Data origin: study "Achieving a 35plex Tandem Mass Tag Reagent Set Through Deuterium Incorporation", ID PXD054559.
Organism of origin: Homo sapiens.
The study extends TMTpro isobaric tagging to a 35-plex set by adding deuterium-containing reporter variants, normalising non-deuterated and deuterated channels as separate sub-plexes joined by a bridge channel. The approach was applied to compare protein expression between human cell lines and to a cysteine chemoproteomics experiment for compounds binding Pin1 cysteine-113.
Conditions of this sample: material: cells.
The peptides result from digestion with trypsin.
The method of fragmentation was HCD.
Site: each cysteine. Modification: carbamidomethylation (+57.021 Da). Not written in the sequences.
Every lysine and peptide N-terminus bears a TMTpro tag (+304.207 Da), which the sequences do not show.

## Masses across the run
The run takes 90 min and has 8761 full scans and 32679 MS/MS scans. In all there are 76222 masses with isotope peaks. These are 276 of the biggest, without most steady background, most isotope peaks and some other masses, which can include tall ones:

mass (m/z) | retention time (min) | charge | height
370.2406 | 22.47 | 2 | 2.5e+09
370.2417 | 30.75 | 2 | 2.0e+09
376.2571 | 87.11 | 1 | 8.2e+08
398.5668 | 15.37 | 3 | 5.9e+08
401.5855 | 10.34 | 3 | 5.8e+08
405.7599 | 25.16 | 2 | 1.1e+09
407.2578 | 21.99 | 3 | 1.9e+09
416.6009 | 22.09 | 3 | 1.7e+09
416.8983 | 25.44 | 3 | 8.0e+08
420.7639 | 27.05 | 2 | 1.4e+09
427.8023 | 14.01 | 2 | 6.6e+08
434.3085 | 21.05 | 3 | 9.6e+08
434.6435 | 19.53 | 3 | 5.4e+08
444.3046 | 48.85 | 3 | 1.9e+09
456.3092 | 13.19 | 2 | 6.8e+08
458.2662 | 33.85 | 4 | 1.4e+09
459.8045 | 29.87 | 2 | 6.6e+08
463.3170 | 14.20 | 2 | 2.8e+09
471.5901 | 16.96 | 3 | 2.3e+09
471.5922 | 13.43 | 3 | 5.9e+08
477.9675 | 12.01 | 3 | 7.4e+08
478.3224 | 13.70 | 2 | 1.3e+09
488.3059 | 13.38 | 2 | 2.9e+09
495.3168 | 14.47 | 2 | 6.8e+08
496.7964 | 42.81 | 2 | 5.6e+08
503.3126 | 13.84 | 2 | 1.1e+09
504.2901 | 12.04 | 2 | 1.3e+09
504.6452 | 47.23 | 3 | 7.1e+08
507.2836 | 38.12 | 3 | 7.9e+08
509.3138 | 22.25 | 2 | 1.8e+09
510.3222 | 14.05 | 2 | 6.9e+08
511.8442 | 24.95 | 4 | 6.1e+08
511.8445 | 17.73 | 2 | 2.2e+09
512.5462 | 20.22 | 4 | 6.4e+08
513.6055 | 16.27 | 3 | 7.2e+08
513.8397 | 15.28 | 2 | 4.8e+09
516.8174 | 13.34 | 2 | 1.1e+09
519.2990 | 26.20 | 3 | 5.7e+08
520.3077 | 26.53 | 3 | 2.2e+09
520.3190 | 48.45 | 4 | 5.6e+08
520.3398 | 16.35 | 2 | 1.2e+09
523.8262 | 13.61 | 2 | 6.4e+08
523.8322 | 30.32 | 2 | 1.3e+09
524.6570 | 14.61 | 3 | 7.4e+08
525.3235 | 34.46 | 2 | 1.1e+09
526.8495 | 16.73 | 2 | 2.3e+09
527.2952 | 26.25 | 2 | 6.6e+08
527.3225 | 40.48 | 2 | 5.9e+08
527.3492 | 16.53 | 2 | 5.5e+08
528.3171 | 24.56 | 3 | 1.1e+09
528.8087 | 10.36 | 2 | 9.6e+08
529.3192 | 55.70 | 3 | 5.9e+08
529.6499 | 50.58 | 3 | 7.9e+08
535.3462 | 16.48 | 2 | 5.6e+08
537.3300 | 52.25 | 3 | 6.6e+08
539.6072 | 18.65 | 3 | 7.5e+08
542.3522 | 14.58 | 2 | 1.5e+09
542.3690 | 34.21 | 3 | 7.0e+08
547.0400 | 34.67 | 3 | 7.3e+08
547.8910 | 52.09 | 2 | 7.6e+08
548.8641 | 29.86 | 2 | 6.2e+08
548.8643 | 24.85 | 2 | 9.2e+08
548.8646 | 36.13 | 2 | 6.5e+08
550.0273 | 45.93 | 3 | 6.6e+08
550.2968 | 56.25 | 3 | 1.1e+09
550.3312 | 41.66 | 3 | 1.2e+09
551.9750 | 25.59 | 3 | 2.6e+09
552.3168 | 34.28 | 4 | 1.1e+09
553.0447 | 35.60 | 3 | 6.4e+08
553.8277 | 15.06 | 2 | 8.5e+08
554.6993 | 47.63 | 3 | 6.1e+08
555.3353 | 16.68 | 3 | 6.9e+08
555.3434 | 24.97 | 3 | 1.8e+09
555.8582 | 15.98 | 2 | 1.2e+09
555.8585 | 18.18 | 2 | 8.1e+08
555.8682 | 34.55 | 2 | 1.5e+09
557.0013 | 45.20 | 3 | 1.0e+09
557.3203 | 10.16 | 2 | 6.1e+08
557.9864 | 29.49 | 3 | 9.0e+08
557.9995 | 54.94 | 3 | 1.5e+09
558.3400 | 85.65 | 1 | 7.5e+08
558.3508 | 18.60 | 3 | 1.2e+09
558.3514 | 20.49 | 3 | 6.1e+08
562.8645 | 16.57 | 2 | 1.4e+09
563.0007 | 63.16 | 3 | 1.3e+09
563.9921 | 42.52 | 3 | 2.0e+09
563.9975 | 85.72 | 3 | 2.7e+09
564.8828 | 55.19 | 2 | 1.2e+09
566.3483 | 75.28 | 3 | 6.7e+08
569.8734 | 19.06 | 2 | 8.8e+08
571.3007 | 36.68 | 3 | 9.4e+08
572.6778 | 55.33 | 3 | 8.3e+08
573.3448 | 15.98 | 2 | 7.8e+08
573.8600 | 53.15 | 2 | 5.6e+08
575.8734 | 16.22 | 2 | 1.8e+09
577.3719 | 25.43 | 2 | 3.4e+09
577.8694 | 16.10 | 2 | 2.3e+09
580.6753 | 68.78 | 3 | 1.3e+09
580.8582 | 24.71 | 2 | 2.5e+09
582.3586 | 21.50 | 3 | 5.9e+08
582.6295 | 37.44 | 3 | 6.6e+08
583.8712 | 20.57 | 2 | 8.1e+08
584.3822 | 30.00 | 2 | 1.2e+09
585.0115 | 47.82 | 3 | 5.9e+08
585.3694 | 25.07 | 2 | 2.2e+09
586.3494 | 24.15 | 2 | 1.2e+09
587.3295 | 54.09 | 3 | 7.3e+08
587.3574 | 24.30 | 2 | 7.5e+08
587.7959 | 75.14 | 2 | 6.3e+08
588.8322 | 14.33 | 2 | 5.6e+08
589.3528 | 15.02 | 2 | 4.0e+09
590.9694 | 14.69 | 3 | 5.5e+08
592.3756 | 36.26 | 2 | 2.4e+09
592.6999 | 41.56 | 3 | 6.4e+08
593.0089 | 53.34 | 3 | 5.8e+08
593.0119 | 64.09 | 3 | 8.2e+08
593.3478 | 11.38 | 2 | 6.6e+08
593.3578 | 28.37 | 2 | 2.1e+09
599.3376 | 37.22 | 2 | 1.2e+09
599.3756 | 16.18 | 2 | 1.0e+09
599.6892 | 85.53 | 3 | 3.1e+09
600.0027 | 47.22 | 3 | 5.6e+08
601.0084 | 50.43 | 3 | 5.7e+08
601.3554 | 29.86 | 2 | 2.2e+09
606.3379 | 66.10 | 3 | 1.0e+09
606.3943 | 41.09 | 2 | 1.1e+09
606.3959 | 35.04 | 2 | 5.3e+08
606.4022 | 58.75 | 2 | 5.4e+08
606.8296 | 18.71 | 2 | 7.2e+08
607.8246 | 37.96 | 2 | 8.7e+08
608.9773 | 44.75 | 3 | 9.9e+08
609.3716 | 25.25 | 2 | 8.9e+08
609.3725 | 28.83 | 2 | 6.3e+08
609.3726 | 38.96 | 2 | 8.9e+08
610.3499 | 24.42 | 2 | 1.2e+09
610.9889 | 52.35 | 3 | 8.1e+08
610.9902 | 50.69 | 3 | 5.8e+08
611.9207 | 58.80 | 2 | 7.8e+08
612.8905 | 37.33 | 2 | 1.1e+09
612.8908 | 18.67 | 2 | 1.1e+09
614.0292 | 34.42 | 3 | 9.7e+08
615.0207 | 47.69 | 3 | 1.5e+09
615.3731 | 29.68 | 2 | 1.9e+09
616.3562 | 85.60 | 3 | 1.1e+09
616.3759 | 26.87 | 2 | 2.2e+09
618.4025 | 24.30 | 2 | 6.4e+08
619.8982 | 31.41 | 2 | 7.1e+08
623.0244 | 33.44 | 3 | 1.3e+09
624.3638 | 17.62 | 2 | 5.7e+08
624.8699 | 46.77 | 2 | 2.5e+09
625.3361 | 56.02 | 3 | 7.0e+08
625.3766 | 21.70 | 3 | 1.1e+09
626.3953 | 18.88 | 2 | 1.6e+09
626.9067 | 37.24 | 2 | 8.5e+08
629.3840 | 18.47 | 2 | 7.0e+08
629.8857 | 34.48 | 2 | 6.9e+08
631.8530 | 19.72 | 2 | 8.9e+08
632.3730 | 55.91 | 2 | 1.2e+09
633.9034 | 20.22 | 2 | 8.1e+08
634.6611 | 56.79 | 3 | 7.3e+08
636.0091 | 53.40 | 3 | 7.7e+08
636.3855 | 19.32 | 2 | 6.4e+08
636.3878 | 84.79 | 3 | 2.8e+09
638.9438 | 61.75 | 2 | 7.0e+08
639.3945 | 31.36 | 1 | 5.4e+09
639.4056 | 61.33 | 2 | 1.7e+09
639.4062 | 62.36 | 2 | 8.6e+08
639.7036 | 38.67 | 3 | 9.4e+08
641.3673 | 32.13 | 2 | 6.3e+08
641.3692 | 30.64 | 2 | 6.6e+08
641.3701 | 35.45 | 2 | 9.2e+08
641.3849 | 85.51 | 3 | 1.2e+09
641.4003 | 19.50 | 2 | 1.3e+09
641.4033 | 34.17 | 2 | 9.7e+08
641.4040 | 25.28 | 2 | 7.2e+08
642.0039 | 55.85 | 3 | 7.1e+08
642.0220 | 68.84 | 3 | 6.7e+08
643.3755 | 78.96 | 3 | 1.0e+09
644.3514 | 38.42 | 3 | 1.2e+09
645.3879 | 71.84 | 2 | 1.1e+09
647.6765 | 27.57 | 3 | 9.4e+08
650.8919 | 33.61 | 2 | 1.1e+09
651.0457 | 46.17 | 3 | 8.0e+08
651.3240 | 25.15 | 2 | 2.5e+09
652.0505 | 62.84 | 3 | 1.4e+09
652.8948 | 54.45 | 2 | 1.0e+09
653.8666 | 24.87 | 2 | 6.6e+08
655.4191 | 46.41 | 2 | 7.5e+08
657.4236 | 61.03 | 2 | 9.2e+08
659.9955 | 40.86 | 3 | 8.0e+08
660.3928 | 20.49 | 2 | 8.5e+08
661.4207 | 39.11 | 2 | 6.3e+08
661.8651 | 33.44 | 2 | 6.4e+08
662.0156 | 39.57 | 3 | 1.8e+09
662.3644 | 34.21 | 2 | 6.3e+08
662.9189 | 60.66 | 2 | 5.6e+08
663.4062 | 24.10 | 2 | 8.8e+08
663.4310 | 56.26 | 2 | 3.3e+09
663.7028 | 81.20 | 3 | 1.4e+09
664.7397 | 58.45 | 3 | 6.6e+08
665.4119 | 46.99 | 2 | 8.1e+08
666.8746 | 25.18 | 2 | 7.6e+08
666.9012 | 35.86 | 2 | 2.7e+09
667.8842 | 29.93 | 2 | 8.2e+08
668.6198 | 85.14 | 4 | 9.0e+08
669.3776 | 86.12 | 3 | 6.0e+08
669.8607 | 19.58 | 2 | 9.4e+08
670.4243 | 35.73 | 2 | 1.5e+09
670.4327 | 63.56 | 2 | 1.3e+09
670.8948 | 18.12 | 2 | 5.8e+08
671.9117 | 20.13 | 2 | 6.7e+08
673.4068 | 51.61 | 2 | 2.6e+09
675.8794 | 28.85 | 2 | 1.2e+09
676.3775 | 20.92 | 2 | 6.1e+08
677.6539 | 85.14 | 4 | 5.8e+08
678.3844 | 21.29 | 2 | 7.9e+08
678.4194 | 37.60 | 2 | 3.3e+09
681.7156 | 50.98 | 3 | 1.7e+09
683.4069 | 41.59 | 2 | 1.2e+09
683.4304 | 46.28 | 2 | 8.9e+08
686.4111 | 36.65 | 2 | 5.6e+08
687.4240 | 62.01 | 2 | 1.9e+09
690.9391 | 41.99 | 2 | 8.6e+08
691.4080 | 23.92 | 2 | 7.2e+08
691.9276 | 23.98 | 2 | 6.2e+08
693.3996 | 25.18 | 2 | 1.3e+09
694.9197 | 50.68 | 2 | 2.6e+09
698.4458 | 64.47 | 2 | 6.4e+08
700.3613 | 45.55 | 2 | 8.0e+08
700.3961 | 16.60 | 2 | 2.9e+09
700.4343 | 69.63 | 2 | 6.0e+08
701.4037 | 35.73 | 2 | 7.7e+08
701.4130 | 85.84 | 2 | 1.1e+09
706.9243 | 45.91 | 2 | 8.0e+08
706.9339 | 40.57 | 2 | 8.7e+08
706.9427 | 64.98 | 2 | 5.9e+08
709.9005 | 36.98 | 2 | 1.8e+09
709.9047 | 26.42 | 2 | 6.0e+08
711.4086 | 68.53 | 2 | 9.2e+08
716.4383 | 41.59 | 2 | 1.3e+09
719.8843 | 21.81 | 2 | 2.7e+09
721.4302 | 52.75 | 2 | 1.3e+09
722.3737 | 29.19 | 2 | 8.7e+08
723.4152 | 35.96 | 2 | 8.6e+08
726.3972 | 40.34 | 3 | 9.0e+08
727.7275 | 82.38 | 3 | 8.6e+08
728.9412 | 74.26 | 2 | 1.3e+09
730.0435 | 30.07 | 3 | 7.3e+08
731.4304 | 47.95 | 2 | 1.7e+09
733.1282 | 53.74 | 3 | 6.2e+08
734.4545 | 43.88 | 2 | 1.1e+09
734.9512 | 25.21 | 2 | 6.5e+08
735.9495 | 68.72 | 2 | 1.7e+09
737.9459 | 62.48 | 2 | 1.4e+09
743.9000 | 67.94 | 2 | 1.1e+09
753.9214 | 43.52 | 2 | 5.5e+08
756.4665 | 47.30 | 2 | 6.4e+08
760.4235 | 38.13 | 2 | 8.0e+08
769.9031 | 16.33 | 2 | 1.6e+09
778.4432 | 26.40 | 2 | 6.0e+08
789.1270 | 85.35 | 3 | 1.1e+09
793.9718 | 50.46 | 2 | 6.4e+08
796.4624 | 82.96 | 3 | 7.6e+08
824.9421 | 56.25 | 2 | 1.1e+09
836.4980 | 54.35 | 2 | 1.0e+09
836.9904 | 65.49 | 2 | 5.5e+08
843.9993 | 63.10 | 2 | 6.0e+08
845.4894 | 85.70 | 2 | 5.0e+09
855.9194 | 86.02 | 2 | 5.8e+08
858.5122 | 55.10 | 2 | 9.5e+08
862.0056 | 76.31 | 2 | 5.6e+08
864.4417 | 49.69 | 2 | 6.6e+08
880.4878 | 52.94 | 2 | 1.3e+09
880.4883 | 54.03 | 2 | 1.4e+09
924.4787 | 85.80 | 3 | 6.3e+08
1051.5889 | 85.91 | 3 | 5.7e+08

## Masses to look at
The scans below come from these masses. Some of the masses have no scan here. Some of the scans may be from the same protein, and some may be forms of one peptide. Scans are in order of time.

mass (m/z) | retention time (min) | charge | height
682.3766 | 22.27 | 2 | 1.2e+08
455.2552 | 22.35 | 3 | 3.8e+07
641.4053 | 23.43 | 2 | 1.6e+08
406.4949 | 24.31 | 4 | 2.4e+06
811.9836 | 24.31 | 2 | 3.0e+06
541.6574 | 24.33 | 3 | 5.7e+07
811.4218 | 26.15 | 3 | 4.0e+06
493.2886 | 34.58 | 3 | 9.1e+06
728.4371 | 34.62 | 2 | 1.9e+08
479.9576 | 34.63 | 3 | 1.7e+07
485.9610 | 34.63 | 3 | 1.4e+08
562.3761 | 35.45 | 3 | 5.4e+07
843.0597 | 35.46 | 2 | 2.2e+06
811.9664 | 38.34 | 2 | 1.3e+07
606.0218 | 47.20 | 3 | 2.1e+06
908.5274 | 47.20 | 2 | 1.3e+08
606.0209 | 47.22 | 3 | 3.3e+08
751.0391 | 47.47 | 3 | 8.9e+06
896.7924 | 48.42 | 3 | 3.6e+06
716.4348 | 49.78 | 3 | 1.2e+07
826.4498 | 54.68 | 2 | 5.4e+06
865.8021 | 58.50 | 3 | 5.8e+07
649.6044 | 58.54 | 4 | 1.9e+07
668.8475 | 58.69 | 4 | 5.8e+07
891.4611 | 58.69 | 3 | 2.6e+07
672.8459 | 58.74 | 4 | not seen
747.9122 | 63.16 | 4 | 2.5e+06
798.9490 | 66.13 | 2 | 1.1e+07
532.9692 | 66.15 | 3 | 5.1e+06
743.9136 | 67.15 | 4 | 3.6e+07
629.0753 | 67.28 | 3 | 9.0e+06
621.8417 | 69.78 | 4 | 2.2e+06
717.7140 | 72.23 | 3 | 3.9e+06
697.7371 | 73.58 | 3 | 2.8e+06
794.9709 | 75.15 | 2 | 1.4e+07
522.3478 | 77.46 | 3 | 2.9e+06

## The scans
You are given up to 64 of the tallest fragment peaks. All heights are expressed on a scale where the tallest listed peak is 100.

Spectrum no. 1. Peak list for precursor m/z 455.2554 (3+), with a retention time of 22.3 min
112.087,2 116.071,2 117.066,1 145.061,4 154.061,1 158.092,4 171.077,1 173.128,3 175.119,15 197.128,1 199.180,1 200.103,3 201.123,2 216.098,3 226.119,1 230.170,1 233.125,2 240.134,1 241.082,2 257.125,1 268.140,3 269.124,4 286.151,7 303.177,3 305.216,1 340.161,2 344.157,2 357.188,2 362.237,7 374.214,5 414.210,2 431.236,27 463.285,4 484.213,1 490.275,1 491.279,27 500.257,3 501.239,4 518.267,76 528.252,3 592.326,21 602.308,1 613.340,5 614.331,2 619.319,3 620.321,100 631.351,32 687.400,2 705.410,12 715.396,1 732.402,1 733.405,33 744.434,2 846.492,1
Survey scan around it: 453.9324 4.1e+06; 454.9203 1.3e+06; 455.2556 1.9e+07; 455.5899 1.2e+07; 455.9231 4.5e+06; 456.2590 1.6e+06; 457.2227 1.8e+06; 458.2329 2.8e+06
First choice: GEEILSGAQR - near certain, 99%
Identified fragments: 620.321 = b3; 518.267 = y5; 733.405 = b4; 631.351 = y6; 431.236 = y4; 491.279 = b2; 592.326 = a3; 175.119 = y1; 705.410 = a4; 362.237 = b1; 286.151 = y2-NH3; 374.214 = y3; 613.340 = y6-H2O; 463.285 = a2; 145.061 = internal-SG; 501.239 = y5-NH3; 158.092 = y1-NH3; 216.098 = internal-SGA; 303.177 = y2; 200.103 = internal-AQ; 173.128 = internal-LS-CO; 500.257 = y5-H2O; 414.210 = y4-NH3; 744.434 = y7; 201.123 = internal-LS; 344.157 = internal-SGAQ; 112.087 = R-NH3 immonium; 357.188 = y3-NH3; 614.331 = y6-NH3; 305.216 = intact tag; 715.396 = b4-H2O; 117.066 = internal-SG-CO; 602.308 = b3-H2O; 257.125 = internal-GAQ; 846.492 = b5

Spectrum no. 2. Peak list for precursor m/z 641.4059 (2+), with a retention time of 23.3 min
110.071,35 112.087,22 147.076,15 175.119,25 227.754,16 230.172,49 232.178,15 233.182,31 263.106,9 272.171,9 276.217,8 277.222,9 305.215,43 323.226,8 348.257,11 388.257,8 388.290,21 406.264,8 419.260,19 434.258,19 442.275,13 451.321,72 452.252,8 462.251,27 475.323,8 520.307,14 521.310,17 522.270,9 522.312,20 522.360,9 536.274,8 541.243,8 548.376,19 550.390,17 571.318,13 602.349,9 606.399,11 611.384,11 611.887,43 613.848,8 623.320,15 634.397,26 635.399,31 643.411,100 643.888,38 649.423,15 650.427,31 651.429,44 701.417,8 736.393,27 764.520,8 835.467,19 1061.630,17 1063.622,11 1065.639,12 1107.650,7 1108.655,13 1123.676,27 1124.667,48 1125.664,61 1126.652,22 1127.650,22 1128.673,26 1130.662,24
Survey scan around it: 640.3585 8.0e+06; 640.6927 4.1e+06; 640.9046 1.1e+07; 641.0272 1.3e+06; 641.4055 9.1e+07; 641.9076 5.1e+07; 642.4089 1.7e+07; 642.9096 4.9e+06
First choice: LGSATPK - long shot, 35%
Identified fragments: 451.321 = y1; 305.215 = intact tag; 548.376 = y2; 649.423 = y3; 475.323 = b2

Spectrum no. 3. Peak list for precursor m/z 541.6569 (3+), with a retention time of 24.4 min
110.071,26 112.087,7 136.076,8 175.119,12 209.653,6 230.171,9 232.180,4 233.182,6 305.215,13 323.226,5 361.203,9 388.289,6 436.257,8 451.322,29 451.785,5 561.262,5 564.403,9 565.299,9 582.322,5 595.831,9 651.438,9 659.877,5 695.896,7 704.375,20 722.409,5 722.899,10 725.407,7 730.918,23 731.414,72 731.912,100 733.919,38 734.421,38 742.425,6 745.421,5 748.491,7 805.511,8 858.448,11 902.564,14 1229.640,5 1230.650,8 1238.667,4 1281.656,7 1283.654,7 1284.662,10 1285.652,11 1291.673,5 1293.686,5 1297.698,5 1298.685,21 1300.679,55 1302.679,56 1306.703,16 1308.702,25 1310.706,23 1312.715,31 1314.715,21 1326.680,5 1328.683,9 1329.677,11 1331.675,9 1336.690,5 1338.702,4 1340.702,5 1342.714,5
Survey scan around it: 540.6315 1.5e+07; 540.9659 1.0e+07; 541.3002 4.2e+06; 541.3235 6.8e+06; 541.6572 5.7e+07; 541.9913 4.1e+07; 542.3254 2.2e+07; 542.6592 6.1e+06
First choice: MERPGPSLK - very likely, 90%
Identified fragments: 451.322 = y1; 704.375 = b3-NH3; 902.564 = y6; 305.215 = intact tag; 858.448 = b5-NH3; 651.438 = y3; 564.403 = y2; 565.299 = b2; 361.203 = b3++; 805.511 = y5; 436.257 = b1; 748.491 = y4; 112.087 = R-NH3 immonium; 451.785 = y6++

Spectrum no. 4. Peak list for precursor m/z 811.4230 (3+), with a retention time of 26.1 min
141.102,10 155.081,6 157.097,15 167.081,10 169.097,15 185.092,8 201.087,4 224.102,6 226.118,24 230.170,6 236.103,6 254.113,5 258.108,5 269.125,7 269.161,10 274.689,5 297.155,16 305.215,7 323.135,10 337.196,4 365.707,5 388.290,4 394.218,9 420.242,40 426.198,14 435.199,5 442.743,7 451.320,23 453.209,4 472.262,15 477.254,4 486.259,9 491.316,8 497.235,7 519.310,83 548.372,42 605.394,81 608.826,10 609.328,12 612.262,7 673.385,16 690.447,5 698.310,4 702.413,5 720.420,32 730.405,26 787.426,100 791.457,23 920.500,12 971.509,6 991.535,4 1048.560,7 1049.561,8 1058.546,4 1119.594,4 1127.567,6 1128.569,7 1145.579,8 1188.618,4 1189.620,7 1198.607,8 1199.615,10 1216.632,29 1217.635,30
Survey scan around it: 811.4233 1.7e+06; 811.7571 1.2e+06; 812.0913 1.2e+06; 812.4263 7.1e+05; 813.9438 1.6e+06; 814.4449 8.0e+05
First choice: DVPGGGPSSSAPAGAEADGPK - near certain, 99%
Identified fragments: 787.426 = b6; 519.310 = b2; 605.394 = y3; 548.372 = y2; 420.242 = b1; 720.420 = y4; 1216.632 = precursor++; 730.405 = b5; 226.118 = internal-PAG; 791.457 = y5; 451.320 = y1; 297.155 = internal-APAG; 673.385 = b4; 169.097 = internal-AP; 157.097 = internal-PS-CO; 426.198 = internal-PAGAE; 920.500 = y6; 609.328 = y10++ M+1; 1199.615 = y10-NH3; 608.826 = y10++; 141.102 = internal-AP-CO; 167.081 = internal-PS-H2O; 1145.579 = b10; 1198.607 = b11-H2O; 1049.561 = y8 M+1; 491.316 = a2; 185.092 = internal-PS; 305.215 = intact tag; 1048.560 = y8; 1128.569 = b10-H2O M+1; 269.125 = internal-PGGG; 497.235 = internal-PAGAEA; 971.509 = b8; 155.081 = internal-PG; 1127.567 = b10-H2O; 702.413 = y4-H2O; 274.689 = y2++; 258.108 = internal-GAE; 1058.546 = b9; 1119.594 = y9; 201.087 = internal-AE; 991.535 = y7; 453.209 = internal-PGGGPS

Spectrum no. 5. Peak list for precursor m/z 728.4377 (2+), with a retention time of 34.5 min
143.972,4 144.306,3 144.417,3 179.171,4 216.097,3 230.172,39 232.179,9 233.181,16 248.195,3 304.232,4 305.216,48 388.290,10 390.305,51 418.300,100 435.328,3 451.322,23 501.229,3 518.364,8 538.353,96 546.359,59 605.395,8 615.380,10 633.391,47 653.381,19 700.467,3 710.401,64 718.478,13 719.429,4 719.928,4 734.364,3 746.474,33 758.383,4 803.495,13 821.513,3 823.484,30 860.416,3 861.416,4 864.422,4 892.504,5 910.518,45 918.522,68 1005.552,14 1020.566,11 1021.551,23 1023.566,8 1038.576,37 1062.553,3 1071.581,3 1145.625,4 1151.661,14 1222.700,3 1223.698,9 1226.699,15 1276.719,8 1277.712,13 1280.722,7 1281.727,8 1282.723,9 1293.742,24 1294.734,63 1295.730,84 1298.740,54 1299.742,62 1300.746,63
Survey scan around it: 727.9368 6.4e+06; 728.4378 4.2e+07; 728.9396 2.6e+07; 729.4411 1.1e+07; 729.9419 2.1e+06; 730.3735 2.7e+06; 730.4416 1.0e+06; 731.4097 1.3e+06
First choice: IQSLGDSK - near certain, 99%
Identified fragments: 418.300 = b1; 538.353 = y2; 918.522 = b6; 710.401 = y4; 546.359 = b2; 390.305 = a1; 305.216 = intact tag; 633.391 = b3; 910.518 = y6; 1038.576 = y7; 746.474 = b4; 823.484 = y5; 451.322 = y1; 1021.551 = y7-NH3; 653.381 = y3; 1005.552 = b7; 718.478 = a4; 803.495 = b5; 1020.566 = y7-H2O; 615.380 = b3-H2O; 518.364 = a2; 605.395 = a3; 892.504 = y6-H2O; 719.928 = precursor-NH3++; 719.429 = precursor-H2O++; 216.097 = internal-QS

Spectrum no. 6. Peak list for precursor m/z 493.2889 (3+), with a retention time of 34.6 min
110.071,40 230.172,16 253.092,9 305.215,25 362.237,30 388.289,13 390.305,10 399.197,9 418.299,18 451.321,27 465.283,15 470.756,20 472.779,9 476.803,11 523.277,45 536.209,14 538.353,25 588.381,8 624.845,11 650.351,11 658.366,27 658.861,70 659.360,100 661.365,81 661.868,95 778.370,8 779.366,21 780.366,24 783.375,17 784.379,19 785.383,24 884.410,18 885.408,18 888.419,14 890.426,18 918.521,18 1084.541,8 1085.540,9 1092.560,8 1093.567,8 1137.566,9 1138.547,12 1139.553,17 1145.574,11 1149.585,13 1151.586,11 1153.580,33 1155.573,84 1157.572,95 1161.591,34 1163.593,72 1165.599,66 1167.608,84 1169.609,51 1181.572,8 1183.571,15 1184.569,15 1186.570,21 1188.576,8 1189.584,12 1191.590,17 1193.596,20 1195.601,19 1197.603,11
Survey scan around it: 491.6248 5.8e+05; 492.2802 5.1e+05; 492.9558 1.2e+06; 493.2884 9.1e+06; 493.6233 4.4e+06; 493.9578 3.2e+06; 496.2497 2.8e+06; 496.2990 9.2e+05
First choice: unknown

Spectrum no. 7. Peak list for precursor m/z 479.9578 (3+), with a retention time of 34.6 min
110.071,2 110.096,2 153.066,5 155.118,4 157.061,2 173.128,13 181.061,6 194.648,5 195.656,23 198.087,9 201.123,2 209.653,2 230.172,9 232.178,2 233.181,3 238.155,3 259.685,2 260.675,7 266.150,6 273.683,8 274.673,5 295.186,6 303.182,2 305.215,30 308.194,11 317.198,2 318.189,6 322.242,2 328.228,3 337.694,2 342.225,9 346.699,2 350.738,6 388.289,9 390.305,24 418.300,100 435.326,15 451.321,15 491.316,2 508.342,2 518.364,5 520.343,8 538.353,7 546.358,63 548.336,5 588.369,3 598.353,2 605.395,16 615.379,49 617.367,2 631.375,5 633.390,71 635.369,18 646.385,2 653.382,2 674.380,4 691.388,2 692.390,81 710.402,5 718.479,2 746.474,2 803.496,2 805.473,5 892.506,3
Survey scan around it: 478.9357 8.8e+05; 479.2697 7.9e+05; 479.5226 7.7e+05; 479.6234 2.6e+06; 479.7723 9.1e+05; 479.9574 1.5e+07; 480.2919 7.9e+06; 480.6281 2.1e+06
Compared with scan 5, this peptide measures about 18.01 Da lighter. The peaks in common include scan 5's b1, b2, b3, b4, b5, y1 and y2. Moved by the same mass: that scan's y3 to 635.369, y4 to 692.390, y5 to 805.473, y6 to 892.506.
First choice: IQSLGD[-18.0106]SK - toss-up, 60% or IQSLGDS[-18.0106]K - long shot, 30%
Too few site-determining ions to place the modification firmly.
Identified fragments, taking the likeliest candidate: 418.300 = b1; 692.390 = y4; 633.390 = b3; 546.358 = b2; 615.379 = b3-H2O; 305.215 = intact tag; 390.305 = a1; 635.369 = y3; 605.395 = a3; 451.321 = y1; 173.128 = internal-SL-CO; 520.343 = y2-H2O; 260.675 = y2-H2O++; 538.353 = y2; 318.189 = y3++; 518.364 = a2; 805.473 = y5; 674.380 = y4-H2O; 892.506 = y6; 718.479 = a4; 346.699 = y4++; 746.474 = b4; 201.123 = internal-SL; 337.694 = y4-H2O++; 803.496 = b5

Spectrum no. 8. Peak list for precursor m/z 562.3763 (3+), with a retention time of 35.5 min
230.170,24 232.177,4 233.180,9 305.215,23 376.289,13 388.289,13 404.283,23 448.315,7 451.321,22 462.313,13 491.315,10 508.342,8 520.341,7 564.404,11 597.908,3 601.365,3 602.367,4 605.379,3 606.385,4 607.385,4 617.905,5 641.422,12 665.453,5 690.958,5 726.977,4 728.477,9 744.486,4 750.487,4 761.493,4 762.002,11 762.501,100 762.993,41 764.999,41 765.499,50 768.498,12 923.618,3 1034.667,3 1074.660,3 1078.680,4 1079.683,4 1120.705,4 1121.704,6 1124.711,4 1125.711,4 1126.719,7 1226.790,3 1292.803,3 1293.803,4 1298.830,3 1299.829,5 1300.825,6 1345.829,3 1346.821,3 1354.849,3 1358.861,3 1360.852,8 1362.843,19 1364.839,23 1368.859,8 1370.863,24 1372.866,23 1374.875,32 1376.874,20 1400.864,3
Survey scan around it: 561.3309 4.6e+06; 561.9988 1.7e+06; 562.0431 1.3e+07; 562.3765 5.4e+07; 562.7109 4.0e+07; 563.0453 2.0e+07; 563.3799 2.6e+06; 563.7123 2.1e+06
First choice: VSKPTLK - near certain, 99%
Identified fragments: 762.501 = y4; 404.283 = b1; 305.215 = intact tag; 451.321 = y1; 376.289 = a1; 462.313 = b3++; 641.422 = y6++; 564.404 = y2; 491.315 = b2; 617.905 = b6++; 665.453 = y3; 923.618 = b3; 597.908 = y5++

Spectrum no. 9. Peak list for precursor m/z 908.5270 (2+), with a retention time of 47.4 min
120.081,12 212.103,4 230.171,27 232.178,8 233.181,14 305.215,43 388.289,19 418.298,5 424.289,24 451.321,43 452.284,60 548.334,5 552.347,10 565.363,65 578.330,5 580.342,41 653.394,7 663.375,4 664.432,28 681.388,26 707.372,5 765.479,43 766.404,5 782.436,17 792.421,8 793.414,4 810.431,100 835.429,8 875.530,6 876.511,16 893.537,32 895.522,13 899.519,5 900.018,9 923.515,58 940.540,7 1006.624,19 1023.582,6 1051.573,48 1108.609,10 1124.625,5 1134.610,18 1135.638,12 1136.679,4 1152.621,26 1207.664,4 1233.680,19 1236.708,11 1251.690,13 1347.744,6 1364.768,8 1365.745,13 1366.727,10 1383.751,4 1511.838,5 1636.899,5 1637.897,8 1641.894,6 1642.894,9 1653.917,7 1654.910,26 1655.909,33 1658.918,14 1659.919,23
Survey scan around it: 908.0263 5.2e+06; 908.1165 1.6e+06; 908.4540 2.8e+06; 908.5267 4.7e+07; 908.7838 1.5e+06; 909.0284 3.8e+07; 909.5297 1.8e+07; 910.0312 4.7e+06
First choice: FQTEIQTVNK - near certain, 99%
Identified fragments: 810.431 = b4; 565.363 = y2; 452.284 = b1; 923.515 = b5; 1051.573 = b6; 765.479 = y4; 305.215 = intact tag; 451.321 = y1; 580.342 = b2; 893.537 = y5; 664.432 = y3; 681.388 = b3; 1152.621 = b7; 424.289 = a1; 1006.624 = y6; 1233.680 = b8-H2O; 1134.610 = b7-H2O; 782.436 = a4; 876.511 = y5-NH3; 1251.690 = b8; 1365.745 = b9; 895.522 = a5; 120.081 = F immonium; 1236.708 = y8; 552.347 = a2; 900.018 = precursor-NH3++; 792.421 = b4-H2O; 1364.768 = y9; 653.394 = a3; 875.530 = y5-H2O; 1023.582 = a6; 548.334 = y2-NH3; 1124.625 = a7; 899.519 = precursor-H2O++; 663.375 = b3-H2O

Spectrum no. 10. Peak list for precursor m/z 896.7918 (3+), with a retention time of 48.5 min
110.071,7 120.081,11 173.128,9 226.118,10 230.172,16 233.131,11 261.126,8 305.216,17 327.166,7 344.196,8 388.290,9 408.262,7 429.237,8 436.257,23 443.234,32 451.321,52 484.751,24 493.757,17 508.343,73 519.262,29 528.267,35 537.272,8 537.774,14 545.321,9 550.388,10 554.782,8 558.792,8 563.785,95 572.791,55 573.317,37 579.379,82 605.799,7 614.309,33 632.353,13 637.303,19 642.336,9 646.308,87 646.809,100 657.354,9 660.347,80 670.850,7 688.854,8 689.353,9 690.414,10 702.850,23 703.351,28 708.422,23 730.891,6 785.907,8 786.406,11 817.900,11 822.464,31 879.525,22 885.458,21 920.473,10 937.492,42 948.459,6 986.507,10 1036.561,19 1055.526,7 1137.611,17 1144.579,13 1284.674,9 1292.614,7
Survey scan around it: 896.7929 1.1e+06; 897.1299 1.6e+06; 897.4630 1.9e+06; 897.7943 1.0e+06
First choice: MHSPQTSAM[+15.9949]LFTVDNEAGK - near certain, 99%
Identified fragments: 646.809 = b9++ M+1; 563.785 = b8-H2O++; 646.308 = b9++; 579.379 = y3; 660.347 = b3; 508.343 = y2; 572.791 = b8++; 451.321 = y1; 937.492 = y6; 573.317 = b2; 528.267 = b7-H2O++; 443.234 = b5++; 822.464 = y5; 703.351 = b10++ M+1; 484.751 = b6-H2O++; 702.850 = b10++; 708.422 = y4; 436.257 = b1; 885.458 = b5; 1036.561 = y7; 637.303 = b9-H2O++; 493.757 = b6++; 1137.611 = y8; 305.216 = intact tag; 632.353 = a3; 1144.579 = b8; 817.900 = b12-H2O++; 233.131 = internal-M[+15.9949]L-CO; 120.081 = F immonium; 690.414 = y4-H2O; 920.473 = y6-NH3; 226.118 = internal-PQ; 986.507 = b6; 545.321 = a2; 642.336 = b3-H2O; 1284.674 = y9; 537.272 = b7++; 261.126 = internal-M[+15.9949]L; 327.166 = internal-PQT; 1055.526 = b7-H2O; 408.262 = a1; 110.071 = H immonium

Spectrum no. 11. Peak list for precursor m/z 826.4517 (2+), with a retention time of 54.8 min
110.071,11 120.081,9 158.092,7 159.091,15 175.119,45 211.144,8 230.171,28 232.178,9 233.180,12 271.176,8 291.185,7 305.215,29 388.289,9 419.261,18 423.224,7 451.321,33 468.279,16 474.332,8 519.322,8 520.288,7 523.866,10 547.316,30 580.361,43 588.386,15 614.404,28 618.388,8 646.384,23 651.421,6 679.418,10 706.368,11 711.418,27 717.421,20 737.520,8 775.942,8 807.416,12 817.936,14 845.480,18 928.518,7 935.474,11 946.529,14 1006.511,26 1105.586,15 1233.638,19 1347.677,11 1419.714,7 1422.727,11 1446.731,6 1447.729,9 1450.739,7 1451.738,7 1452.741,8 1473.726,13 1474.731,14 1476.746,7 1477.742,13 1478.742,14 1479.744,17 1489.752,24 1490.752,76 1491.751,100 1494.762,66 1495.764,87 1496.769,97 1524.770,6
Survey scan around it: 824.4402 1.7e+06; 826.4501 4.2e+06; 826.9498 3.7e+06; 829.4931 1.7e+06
First choice: NQVAQTWTMLR - near certain, 99%
Identified fragments: 175.119 = y1; 547.316 = b2; 305.215 = intact tag; 1006.511 = y8; 646.384 = b3; 717.421 = b4; 1233.638 = b8; 845.480 = b5; 419.261 = b1; 1105.586 = y9; 159.091 = W immonium; 946.529 = b6; 817.936 = precursor-NH3++; 807.416 = y6; 1347.677 = b9-NH3; 706.368 = y5; 935.474 = y7; 519.322 = a2; 271.176 = y2-NH3; 618.388 = a3; 928.518 = b6-H2O; 158.092 = y1-NH3; 520.288 = y4

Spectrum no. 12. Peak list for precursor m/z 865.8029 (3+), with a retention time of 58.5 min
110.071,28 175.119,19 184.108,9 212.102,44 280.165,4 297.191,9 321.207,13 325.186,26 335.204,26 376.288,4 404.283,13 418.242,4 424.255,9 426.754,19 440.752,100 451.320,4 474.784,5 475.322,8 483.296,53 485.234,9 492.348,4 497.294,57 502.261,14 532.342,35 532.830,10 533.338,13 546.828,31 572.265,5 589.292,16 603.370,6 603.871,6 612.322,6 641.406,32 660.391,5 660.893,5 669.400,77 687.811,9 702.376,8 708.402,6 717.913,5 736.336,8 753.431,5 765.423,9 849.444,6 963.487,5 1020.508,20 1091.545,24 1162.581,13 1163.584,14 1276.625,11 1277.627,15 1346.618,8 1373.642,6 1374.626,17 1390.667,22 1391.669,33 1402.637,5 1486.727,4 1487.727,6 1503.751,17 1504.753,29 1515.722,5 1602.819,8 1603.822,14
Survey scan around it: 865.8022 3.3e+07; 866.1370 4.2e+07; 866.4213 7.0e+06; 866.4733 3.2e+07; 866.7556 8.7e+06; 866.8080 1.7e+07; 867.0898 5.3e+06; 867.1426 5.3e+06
First choice: VAGHPNIVINNAAGNFISPTER - near certain, 99%
Identified fragments: 440.752 = b6++; 669.400 = b4; 497.294 = b7++; 212.102 = internal-PN; 532.342 = b3; 1391.669 = y13 M+1; 641.406 = a4; 546.828 = b8++; 1504.753 = y14 M+1; 110.071 = H immonium; 325.186 = internal-PNI; 335.204 = b4++; 1091.545 = y10; 1390.667 = y13; 1020.508 = y9; 175.119 = y1; 1503.751 = y14; 589.292 = y5; 1277.627 = y12 M+1; 1603.822 = y15 M+1; 1163.584 = y11 M+1; 502.261 = y4; 1162.581 = y11; 404.283 = b1; 1276.625 = y12; 424.255 = internal-PNIV; 485.234 = y4-NH3; 184.108 = internal-PN-CO; 702.376 = y6; 1602.819 = y15; 475.322 = b2; 849.444 = y7; 1373.642 = y13-NH3; 603.871 = b9++ M+1; 603.370 = b9++; 708.402 = b11-H2O++; 1487.727 = y14-NH3 M+1; 572.265 = y5-NH3; 660.893 = b10++ M+1; 963.487 = y8; 660.391 = b10++; 376.288 = a1; 1486.727 = y14-NH3

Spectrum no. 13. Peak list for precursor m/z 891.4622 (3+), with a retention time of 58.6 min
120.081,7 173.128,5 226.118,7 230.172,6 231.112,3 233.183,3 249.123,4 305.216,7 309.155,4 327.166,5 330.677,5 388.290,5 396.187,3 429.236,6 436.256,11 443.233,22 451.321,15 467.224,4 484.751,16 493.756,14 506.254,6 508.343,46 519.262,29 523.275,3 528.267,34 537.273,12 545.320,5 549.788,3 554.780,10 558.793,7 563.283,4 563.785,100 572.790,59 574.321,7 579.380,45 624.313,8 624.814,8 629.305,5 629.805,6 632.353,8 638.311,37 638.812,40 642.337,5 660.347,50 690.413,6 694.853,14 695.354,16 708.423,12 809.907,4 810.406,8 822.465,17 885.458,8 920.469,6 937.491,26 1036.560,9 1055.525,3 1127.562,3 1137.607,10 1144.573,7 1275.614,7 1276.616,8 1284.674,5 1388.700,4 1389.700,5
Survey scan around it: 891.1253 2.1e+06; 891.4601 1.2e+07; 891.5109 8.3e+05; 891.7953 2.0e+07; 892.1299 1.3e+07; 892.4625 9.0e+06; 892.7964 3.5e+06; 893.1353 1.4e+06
Relative to scan 10, the neutral mass is about 15.99 Da lighter. Recurring here: scan 10's y2, y3, y4, y5, y6, y7, y8 and y9. Moved by the same mass, divided by the ion's charge: scan 10's b9++ to 638.311, b10++ to 694.853.
First choice: MHSPQTSAMLFTVDNEAGK - near certain, 99%
Identified fragments: 563.785 = b8-H2O++; 572.790 = b8++; 660.347 = b3; 508.343 = y2; 579.380 = y3; 638.812 = b9++ M+1; 638.311 = b9++; 528.267 = b7-H2O++; 937.491 = y6; 443.233 = b5++; 822.465 = y5; 695.354 = b10++ M+1; 484.751 = b6-H2O++; 451.321 = y1; 493.756 = b6++; 694.853 = b10++; 708.423 = y4; 537.273 = b7++; 436.256 = b1; 1137.607 = y8; 1036.560 = y7; 810.406 = b12-H2O++ M+1; 1276.616 = b9 M+1; 632.353 = a3; 885.458 = b5; 120.081 = F immonium; 1144.573 = b8; 1275.614 = b9; 226.118 = internal-PQ; 305.216 = intact tag; 690.413 = y4-H2O; 920.469 = y6-NH3; 629.805 = b9-H2O++ M+1; 1284.674 = y9; 330.677 = b3++; 1389.700 = b10 M+1; 629.305 = b9-H2O++; 545.320 = a2; 642.337 = b3-H2O; 327.166 = internal-PQT; 809.907 = b12-H2O++; 249.123 = internal-FT; 309.155 = internal-PQT-H2O; 1388.700 = b10; 231.112 = internal-FT-H2O; 1055.525 = b7-H2O

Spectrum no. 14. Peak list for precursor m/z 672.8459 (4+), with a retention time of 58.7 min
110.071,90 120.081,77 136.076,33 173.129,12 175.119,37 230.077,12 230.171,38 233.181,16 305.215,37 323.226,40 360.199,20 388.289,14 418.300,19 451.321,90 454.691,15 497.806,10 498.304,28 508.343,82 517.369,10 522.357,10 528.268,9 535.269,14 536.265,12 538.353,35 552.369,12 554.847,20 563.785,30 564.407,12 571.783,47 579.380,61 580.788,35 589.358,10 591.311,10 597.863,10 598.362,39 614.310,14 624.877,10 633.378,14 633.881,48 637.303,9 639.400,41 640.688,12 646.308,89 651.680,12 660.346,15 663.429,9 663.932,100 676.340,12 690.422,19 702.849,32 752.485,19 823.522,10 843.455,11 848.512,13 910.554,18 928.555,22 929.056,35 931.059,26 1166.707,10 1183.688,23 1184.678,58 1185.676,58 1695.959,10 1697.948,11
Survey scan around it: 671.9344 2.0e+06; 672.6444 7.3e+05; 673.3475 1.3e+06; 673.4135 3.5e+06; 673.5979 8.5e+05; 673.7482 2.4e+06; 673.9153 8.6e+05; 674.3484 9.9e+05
The same neutral mass as scan 10, in a different charge state, but 10 min later. A modification may sit on another residue here, which would move the fragments between the two sites. Recurring here: scan 10's b9++, b10++, y1, y2 and y3.
First choice: M[+15.9949]HSPQTSAMLFTVDNEAGK - very likely, 85% or MHSPQTSAM[+15.9949]LFTVDNEAGK - long shot, 5%
Too few site-determining ions to place the modification firmly.
Identified fragments, taking the likeliest candidate: 451.321 = y1; 110.071 = H immonium; 646.308 = b9++; 508.343 = y2; 120.081 = F immonium; 579.380 = y3; 571.783 = b8-H2O++; 305.215 = intact tag; 580.788 = b8++; 702.849 = b10++; 536.265 = b7-H2O++; 676.340 = b3; 637.303 = b9-H2O++

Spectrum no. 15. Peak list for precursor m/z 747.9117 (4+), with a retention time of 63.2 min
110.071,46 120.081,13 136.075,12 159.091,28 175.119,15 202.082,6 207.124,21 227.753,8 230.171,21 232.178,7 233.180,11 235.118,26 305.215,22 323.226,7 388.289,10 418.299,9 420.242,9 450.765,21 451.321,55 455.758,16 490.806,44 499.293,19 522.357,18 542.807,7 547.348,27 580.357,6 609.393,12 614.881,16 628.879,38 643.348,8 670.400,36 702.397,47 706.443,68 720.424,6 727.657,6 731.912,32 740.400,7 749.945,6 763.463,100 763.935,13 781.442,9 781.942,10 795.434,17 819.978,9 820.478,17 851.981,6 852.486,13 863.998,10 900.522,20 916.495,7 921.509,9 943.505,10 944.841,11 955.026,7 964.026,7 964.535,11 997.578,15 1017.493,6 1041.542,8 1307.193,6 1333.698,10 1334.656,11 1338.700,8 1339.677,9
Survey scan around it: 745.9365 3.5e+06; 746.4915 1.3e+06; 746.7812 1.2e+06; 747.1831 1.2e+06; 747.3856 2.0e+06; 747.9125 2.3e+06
First choice: KQDLYM[+15.9949]WLSNSPHGPSAK isolated at M+1 - near certain, 98%
Identified fragments: 763.463 = y5; 706.443 = y4; 451.321 = y1; 702.397 = b6++; 110.071 = H immonium; 490.806 = b3++; 628.879 = b5++; 159.091 = W immonium; 547.348 = b4++; 235.118 = internal-PH; 305.215 = intact tag; 207.124 = internal-PH-CO; 450.765 = y6++; 900.522 = y6; 499.293 = y7++; 522.357 = y2; 795.434 = b7++; 997.578 = y7; 852.486 = b8++ M+1; 609.393 = y3; 136.075 = Y immonium; 943.505 = b10-H2O++; 643.348 = y10++; 542.807 = y8++; 202.082 = internal-SN; 851.981 = b8++

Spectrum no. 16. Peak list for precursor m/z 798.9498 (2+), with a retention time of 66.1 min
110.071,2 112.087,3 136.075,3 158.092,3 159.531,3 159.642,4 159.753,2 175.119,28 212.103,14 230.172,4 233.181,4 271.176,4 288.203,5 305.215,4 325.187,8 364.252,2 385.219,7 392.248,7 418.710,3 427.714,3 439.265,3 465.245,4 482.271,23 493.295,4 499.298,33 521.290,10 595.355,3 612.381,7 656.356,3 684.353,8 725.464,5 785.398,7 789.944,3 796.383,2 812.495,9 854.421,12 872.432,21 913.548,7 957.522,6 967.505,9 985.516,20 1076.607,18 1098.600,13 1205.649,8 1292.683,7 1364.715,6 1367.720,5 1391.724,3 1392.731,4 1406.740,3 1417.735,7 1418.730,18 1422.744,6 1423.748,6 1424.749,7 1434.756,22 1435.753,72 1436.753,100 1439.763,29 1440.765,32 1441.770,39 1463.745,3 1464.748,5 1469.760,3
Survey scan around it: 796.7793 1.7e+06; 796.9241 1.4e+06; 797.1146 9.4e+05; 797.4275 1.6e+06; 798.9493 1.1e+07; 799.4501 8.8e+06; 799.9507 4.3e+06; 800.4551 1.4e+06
First choice: SEYTSLIPNLR - near certain, 99%
Identified fragments: 499.298 = y4; 175.119 = y1; 482.271 = y4-NH3; 872.432 = b5; 985.516 = b6; 1076.607 = y9; 212.103 = internal-PN; 1098.600 = b7; 854.421 = b5-H2O; 521.290 = b2; 812.495 = y7; 967.505 = b6-H2O; 1205.649 = y10; 684.353 = b3; 325.187 = internal-IPN; 385.219 = y3-NH3; 392.248 = b1; 913.548 = y8; 612.381 = y5; 785.398 = b4; 957.522 = a6; 725.464 = y6; 288.203 = y2; 271.176 = y2-NH3; 305.215 = intact tag; 493.295 = a2; 158.092 = y1-NH3; 656.356 = a3; 789.944 = precursor-H2O++; 136.075 = Y immonium; 595.355 = y5-NH3; 112.087 = R-NH3 immonium; 364.252 = a1

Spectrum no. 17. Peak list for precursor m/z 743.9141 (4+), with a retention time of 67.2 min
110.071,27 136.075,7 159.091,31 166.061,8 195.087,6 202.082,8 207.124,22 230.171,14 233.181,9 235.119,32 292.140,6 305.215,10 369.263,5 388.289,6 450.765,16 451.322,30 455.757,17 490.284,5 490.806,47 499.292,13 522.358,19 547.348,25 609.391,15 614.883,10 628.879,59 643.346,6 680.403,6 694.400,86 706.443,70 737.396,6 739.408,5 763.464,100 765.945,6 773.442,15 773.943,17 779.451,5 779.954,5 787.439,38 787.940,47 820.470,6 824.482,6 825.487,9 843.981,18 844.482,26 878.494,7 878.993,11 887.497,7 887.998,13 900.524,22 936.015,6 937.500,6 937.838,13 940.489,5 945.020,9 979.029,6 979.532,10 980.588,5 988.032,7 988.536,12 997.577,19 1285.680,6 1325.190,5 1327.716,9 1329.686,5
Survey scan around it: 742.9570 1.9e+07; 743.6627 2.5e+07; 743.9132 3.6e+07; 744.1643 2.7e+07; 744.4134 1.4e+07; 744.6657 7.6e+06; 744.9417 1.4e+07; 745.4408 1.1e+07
First choice: KQDLYMWLSNSPHGPSAK isolated at M+1 - near certain, 99%
Identified fragments: 763.464 = y5; 694.400 = b6++; 706.443 = y4; 628.879 = b5++; 490.806 = b3++; 787.940 = b7++ M+1; 787.439 = b7++; 235.119 = internal-PH; 159.091 = W immonium; 451.322 = y1; 110.071 = H immonium; 844.482 = b8++ M+1; 547.348 = b4++; 207.124 = internal-PH-CO; 900.524 = y6; 997.577 = y7; 522.358 = y2; 843.981 = b8++; 450.765 = y6++; 609.391 = y3; 499.292 = y7++; 887.998 = b9++ M+1; 988.536 = b11++ M+1; 878.993 = b9-H2O++ M+1; 305.215 = intact tag; 979.532 = b11-H2O++ M+1; 202.082 = internal-SN; 136.075 = Y immonium; 887.497 = b9++; 878.494 = b9-H2O++; 988.032 = b11++; 1285.680 = y10; 195.087 = internal-HG; 292.140 = internal-PHG; 643.346 = y10++; 979.029 = b11-H2O++; 936.015 = b10-NH3++; 369.263 = b1++; 490.284 = y7-H2O++; 739.408 = precursor-NH3++++

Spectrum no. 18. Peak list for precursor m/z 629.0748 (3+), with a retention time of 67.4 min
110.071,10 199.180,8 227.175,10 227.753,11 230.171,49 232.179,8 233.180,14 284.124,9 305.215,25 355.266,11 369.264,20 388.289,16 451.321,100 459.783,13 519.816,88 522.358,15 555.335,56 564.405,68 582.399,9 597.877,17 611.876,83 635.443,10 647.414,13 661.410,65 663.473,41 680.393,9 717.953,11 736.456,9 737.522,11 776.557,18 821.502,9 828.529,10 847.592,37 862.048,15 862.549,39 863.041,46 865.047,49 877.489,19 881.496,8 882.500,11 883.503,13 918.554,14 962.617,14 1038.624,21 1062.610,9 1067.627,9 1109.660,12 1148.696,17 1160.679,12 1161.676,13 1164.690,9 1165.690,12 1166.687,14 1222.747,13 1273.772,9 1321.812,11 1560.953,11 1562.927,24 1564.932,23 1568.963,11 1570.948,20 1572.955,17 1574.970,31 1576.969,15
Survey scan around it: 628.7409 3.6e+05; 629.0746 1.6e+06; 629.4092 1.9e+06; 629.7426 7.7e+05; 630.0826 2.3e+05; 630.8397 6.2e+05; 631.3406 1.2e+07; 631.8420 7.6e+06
First choice: KWDALVIK - near certain, 99%
Identified fragments: 451.321 = y1; 519.816 = b3++; 611.876 = b5++; 564.405 = y2; 661.410 = b6++; 555.335 = b4++; 663.473 = y3; 847.592 = y5; 305.215 = intact tag; 1038.624 = b3; 369.264 = b1++; 776.557 = y4; 1148.696 = y7; 962.617 = y6; 1222.747 = b5; 1109.660 = b4; 737.522 = b1; 1321.812 = b6; 717.953 = b7++

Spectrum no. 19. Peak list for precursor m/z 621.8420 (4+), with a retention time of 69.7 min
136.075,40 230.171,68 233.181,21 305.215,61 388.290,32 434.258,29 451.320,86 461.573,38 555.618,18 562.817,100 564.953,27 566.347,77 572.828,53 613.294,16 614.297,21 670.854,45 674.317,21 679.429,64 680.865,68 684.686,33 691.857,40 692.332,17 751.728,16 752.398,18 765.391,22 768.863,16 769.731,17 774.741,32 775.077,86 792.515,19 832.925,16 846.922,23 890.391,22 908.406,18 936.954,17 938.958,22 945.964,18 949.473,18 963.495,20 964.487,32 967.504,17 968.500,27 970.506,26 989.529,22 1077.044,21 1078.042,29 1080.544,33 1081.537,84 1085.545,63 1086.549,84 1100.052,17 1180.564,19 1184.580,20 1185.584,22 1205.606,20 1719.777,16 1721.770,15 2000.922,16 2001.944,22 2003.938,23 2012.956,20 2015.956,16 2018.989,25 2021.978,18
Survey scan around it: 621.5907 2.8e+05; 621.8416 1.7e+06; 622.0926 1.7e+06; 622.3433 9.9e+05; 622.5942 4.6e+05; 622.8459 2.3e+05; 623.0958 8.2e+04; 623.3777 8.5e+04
First choice: EKYDTDFYILDK plus a sodium ion in place of a proton (+21.982 Da), site not determined - very likely, 90%
Identified fragments: 451.320 = y1; 566.347 = y2; 679.429 = y3; 305.215 = intact tag; 572.828 = b4++; 670.854 = y8++; 136.075 = Y immonium; 691.857 = b6++; 434.258 = b1; 846.922 = b8++; 765.391 = b7++; 792.515 = y4

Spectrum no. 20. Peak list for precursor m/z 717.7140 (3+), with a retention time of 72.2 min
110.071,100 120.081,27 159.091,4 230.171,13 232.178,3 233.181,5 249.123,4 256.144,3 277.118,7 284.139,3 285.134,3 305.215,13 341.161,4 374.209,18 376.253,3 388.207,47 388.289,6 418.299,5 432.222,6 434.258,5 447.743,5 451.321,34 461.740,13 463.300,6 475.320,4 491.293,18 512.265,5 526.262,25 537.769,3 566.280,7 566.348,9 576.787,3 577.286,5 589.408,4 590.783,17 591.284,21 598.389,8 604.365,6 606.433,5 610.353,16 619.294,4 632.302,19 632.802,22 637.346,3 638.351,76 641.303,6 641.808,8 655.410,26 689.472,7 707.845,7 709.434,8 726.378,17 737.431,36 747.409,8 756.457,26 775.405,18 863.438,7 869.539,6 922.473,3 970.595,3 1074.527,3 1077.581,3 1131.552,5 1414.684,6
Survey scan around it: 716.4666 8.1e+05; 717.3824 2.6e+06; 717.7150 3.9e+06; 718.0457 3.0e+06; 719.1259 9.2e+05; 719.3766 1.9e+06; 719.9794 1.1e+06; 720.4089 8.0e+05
First choice: WFVPWGPNHCDK - very likely, 90%
Identified fragments: 110.071 = H immonium; 737.431 = b3; 451.321 = y1; 120.081 = F immonium; 491.293 = b1; 726.378 = y3; 305.215 = intact tag; 566.348 = y2; 709.434 = a3; 566.280 = y7++; 863.438 = y4; 707.845 = y9++; 432.222 = y4++; 463.300 = a1; 1414.684 = y9; 1131.552 = y7; 159.091 = W immonium; 341.161 = internal-PWG; 537.769 = y6++; 256.144 = internal-PW-CO; 284.139 = internal-PW; 1077.581 = b6; 1074.527 = y6

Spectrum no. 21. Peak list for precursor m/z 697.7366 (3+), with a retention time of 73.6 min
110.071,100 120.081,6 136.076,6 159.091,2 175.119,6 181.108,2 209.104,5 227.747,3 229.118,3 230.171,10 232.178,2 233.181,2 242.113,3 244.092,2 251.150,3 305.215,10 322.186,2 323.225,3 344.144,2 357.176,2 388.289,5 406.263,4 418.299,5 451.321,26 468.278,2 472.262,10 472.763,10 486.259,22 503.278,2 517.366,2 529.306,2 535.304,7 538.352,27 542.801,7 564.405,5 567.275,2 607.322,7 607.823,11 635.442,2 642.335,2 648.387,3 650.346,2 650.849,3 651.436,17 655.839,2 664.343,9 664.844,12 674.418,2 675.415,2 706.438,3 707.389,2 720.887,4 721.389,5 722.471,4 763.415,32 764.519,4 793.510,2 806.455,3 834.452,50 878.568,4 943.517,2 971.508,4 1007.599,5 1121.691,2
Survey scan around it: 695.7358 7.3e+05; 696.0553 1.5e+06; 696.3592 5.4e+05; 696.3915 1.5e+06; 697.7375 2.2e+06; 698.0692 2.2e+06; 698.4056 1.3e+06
First choice: TELDAHLENLLSK - near certain, 99%
Identified fragments: 110.071 = H immonium; 834.452 = b5; 763.415 = b4; 538.352 = y2; 451.321 = y1; 486.259 = b6++; 651.436 = y3; 664.844 = b9++ M+1; 607.823 = b8++ M+1; 305.215 = intact tag; 664.343 = b9++; 607.322 = b8++; 535.304 = b2; 542.801 = b7++; 209.104 = internal-AH; 1007.599 = y6; 721.389 = b10++ M+1; 764.519 = y4; 878.568 = y5; 406.263 = b1; 971.508 = b6; 720.887 = b10++; 806.455 = a5; 648.387 = b3; 229.118 = internal-LD; 251.150 = internal-HL; 322.186 = internal-AHL; 357.176 = internal-LEN; 244.092 = internal-EN; 181.108 = internal-AH-CO; 943.517 = a6

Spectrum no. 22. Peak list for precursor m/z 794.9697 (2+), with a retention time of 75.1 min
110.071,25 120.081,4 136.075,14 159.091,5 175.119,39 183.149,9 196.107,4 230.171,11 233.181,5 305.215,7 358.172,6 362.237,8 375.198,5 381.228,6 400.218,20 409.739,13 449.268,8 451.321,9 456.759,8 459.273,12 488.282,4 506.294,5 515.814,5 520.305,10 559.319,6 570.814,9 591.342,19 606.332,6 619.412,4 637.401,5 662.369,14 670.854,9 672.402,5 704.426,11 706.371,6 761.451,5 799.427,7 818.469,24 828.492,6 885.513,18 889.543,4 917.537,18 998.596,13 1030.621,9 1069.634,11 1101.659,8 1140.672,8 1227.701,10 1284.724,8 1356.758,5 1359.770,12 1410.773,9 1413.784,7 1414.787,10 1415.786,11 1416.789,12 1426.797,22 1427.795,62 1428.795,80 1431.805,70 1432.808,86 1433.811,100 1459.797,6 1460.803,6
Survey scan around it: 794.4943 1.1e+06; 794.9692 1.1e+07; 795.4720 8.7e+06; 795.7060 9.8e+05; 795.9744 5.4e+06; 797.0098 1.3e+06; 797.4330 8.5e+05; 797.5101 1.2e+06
First choice: GSAALGGVLALAER - near certain, 99%
Identified fragments: 175.119 = y1; 818.469 = b7; 591.342 = b4; 885.513 = y9; 917.537 = b8; 998.596 = y10; 1069.634 = y11; 704.426 = b5; 520.305 = b3; 1227.701 = y13; 1030.621 = b9; 449.268 = b2; 1140.672 = y12; 362.237 = b1; 1101.659 = b10; 305.215 = intact tag; 828.492 = y8; 559.319 = y5; 358.172 = y3-NH3; 761.451 = b6; 375.198 = y3; 672.402 = y6; 889.543 = a8; 488.282 = y4

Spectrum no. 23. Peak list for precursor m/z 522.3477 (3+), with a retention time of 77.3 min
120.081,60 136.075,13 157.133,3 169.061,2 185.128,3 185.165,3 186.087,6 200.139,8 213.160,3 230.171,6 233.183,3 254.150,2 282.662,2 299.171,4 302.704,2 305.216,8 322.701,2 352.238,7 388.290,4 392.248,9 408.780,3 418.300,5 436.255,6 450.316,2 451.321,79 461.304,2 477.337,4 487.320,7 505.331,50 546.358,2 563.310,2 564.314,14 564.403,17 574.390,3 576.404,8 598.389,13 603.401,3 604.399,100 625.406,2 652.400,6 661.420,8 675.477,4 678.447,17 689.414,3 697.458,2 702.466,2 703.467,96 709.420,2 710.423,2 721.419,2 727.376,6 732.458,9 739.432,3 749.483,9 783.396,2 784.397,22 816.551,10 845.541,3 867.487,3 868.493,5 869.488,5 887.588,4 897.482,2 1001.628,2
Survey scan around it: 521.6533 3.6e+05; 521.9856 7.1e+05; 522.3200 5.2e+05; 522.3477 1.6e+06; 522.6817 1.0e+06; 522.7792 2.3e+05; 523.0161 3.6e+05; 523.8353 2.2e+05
First choice: SLVVLANIK - near certain, 99%
Identified fragments: 604.399 = b3; 703.467 = b4; 451.321 = y1; 505.331 = b2; 564.403 = y2; 678.447 = y3; 816.551 = b5; 732.458 = y4-NH3; 749.483 = y4; 392.248 = b1; 576.404 = a3; 305.216 = intact tag; 661.420 = y3-NH3; 487.320 = b2-H2O; 186.087 = internal-AN; 887.588 = b6; 675.477 = a4; 477.337 = a2; 299.171 = internal-LAN; 185.165 = internal-LV-CO; 185.128 = internal-LA; 157.133 = internal-LA-CO; 845.541 = y5-NH3; 213.160 = internal-LV; 1001.628 = b7

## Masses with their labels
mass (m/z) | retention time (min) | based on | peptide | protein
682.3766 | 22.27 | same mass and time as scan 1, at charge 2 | GEEILSGAQR | DARS1
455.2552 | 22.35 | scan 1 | GEEILSGAQR | DARS1
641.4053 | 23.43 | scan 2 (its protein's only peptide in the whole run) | LGSATPK (only a guess) | UBXN2A, if the peptide is right (rests on one peptide)
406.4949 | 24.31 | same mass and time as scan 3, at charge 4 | MERPGPSLK | ISYNA1
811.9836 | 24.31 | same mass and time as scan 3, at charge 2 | MERPGPSLK | ISYNA1
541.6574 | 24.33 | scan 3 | MERPGPSLK | ISYNA1
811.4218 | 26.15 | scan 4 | DVPGGGPSSSAPAGAEADGPK | MICALL1
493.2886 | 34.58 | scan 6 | not assigned | -
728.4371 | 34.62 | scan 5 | IQSLGDSK | AARS1
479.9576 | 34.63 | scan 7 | IQSLGD[-18.0106]SK (site uncertain) | AARS1
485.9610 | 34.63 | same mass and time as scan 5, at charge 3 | IQSLGDSK | AARS1
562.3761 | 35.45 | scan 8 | VSKPTLK | ACAT1
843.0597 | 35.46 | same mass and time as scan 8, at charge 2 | VSKPTLK | ACAT1
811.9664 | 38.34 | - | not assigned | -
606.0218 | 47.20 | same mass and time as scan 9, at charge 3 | FQTEIQTVNK | DARS1
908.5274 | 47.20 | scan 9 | FQTEIQTVNK | DARS1
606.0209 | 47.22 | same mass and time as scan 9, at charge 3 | FQTEIQTVNK | DARS1
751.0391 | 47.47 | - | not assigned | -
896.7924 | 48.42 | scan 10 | MHSPQTSAM[+15.9949]LFTVDNEAGK | AARS1
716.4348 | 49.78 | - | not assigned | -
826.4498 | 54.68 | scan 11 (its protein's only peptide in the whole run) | NQVAQTWTMLR | WDR24 (rests on one peptide)
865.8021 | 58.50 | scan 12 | VAGHPNIVINNAAGNFISPTER | DECR1
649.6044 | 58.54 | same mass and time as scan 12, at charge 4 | VAGHPNIVINNAAGNFISPTER | DECR1
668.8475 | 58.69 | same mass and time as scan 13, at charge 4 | MHSPQTSAMLFTVDNEAGK | AARS1
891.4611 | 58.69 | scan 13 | MHSPQTSAMLFTVDNEAGK | AARS1
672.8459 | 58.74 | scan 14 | M[+15.9949]HSPQTSAMLFTVDNEAGK (site uncertain) | AARS1
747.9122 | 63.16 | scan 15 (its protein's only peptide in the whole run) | KQDLYM[+15.9949]WLSNSPHGPSAK isolated at M+1 | BRIX1 (rests on one peptide)
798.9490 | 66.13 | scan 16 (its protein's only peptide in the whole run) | SEYTSLIPNLR | LDLR (rests on one peptide)
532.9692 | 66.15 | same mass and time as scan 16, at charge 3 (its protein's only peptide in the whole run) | SEYTSLIPNLR | LDLR (rests on one peptide)
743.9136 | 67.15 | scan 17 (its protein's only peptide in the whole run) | KQDLYMWLSNSPHGPSAK isolated at M+1 | BRIX1 (rests on one peptide)
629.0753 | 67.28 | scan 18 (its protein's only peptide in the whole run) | KWDALVIK | STARD7 (rests on one peptide)
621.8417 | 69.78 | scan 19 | EKYDTDFYILDK with a sodium ion in place of a proton (+21.982 Da); the site is not settled | DARS1
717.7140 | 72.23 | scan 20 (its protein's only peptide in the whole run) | WFVPWGPNHCDK | WLS (rests on one peptide)
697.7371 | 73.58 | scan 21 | TELDAHLENLLSK | SH3GLB1
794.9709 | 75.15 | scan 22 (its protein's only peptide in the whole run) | GSAALGGVLALAER | MZT2A (rests on one peptide)
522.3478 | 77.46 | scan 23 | SLVVLANIK | ACAT1

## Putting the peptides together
- Scans 1, 9 and 19: 3 peptides of Aspartate--tRNA ligase, cytoplasmic (DARS1, P14868). These scans cover residues 321-330, 382-393 and 422-431 of its 501 residues.
- Scans 5, 7, 10, 13 and 14: 2 peptides of Alanine--tRNA ligase, cytoplasmic (AARS1, P49588). These scans cover residues 397-404 and 880-898 of its 968 residues.
- Scans 8 and 23: 2 peptides of Acetyl-CoA acetyltransferase, mitochondrial (ACAT1, P24752). These scans cover residues 34-40 and 357-365 of its 427 residues.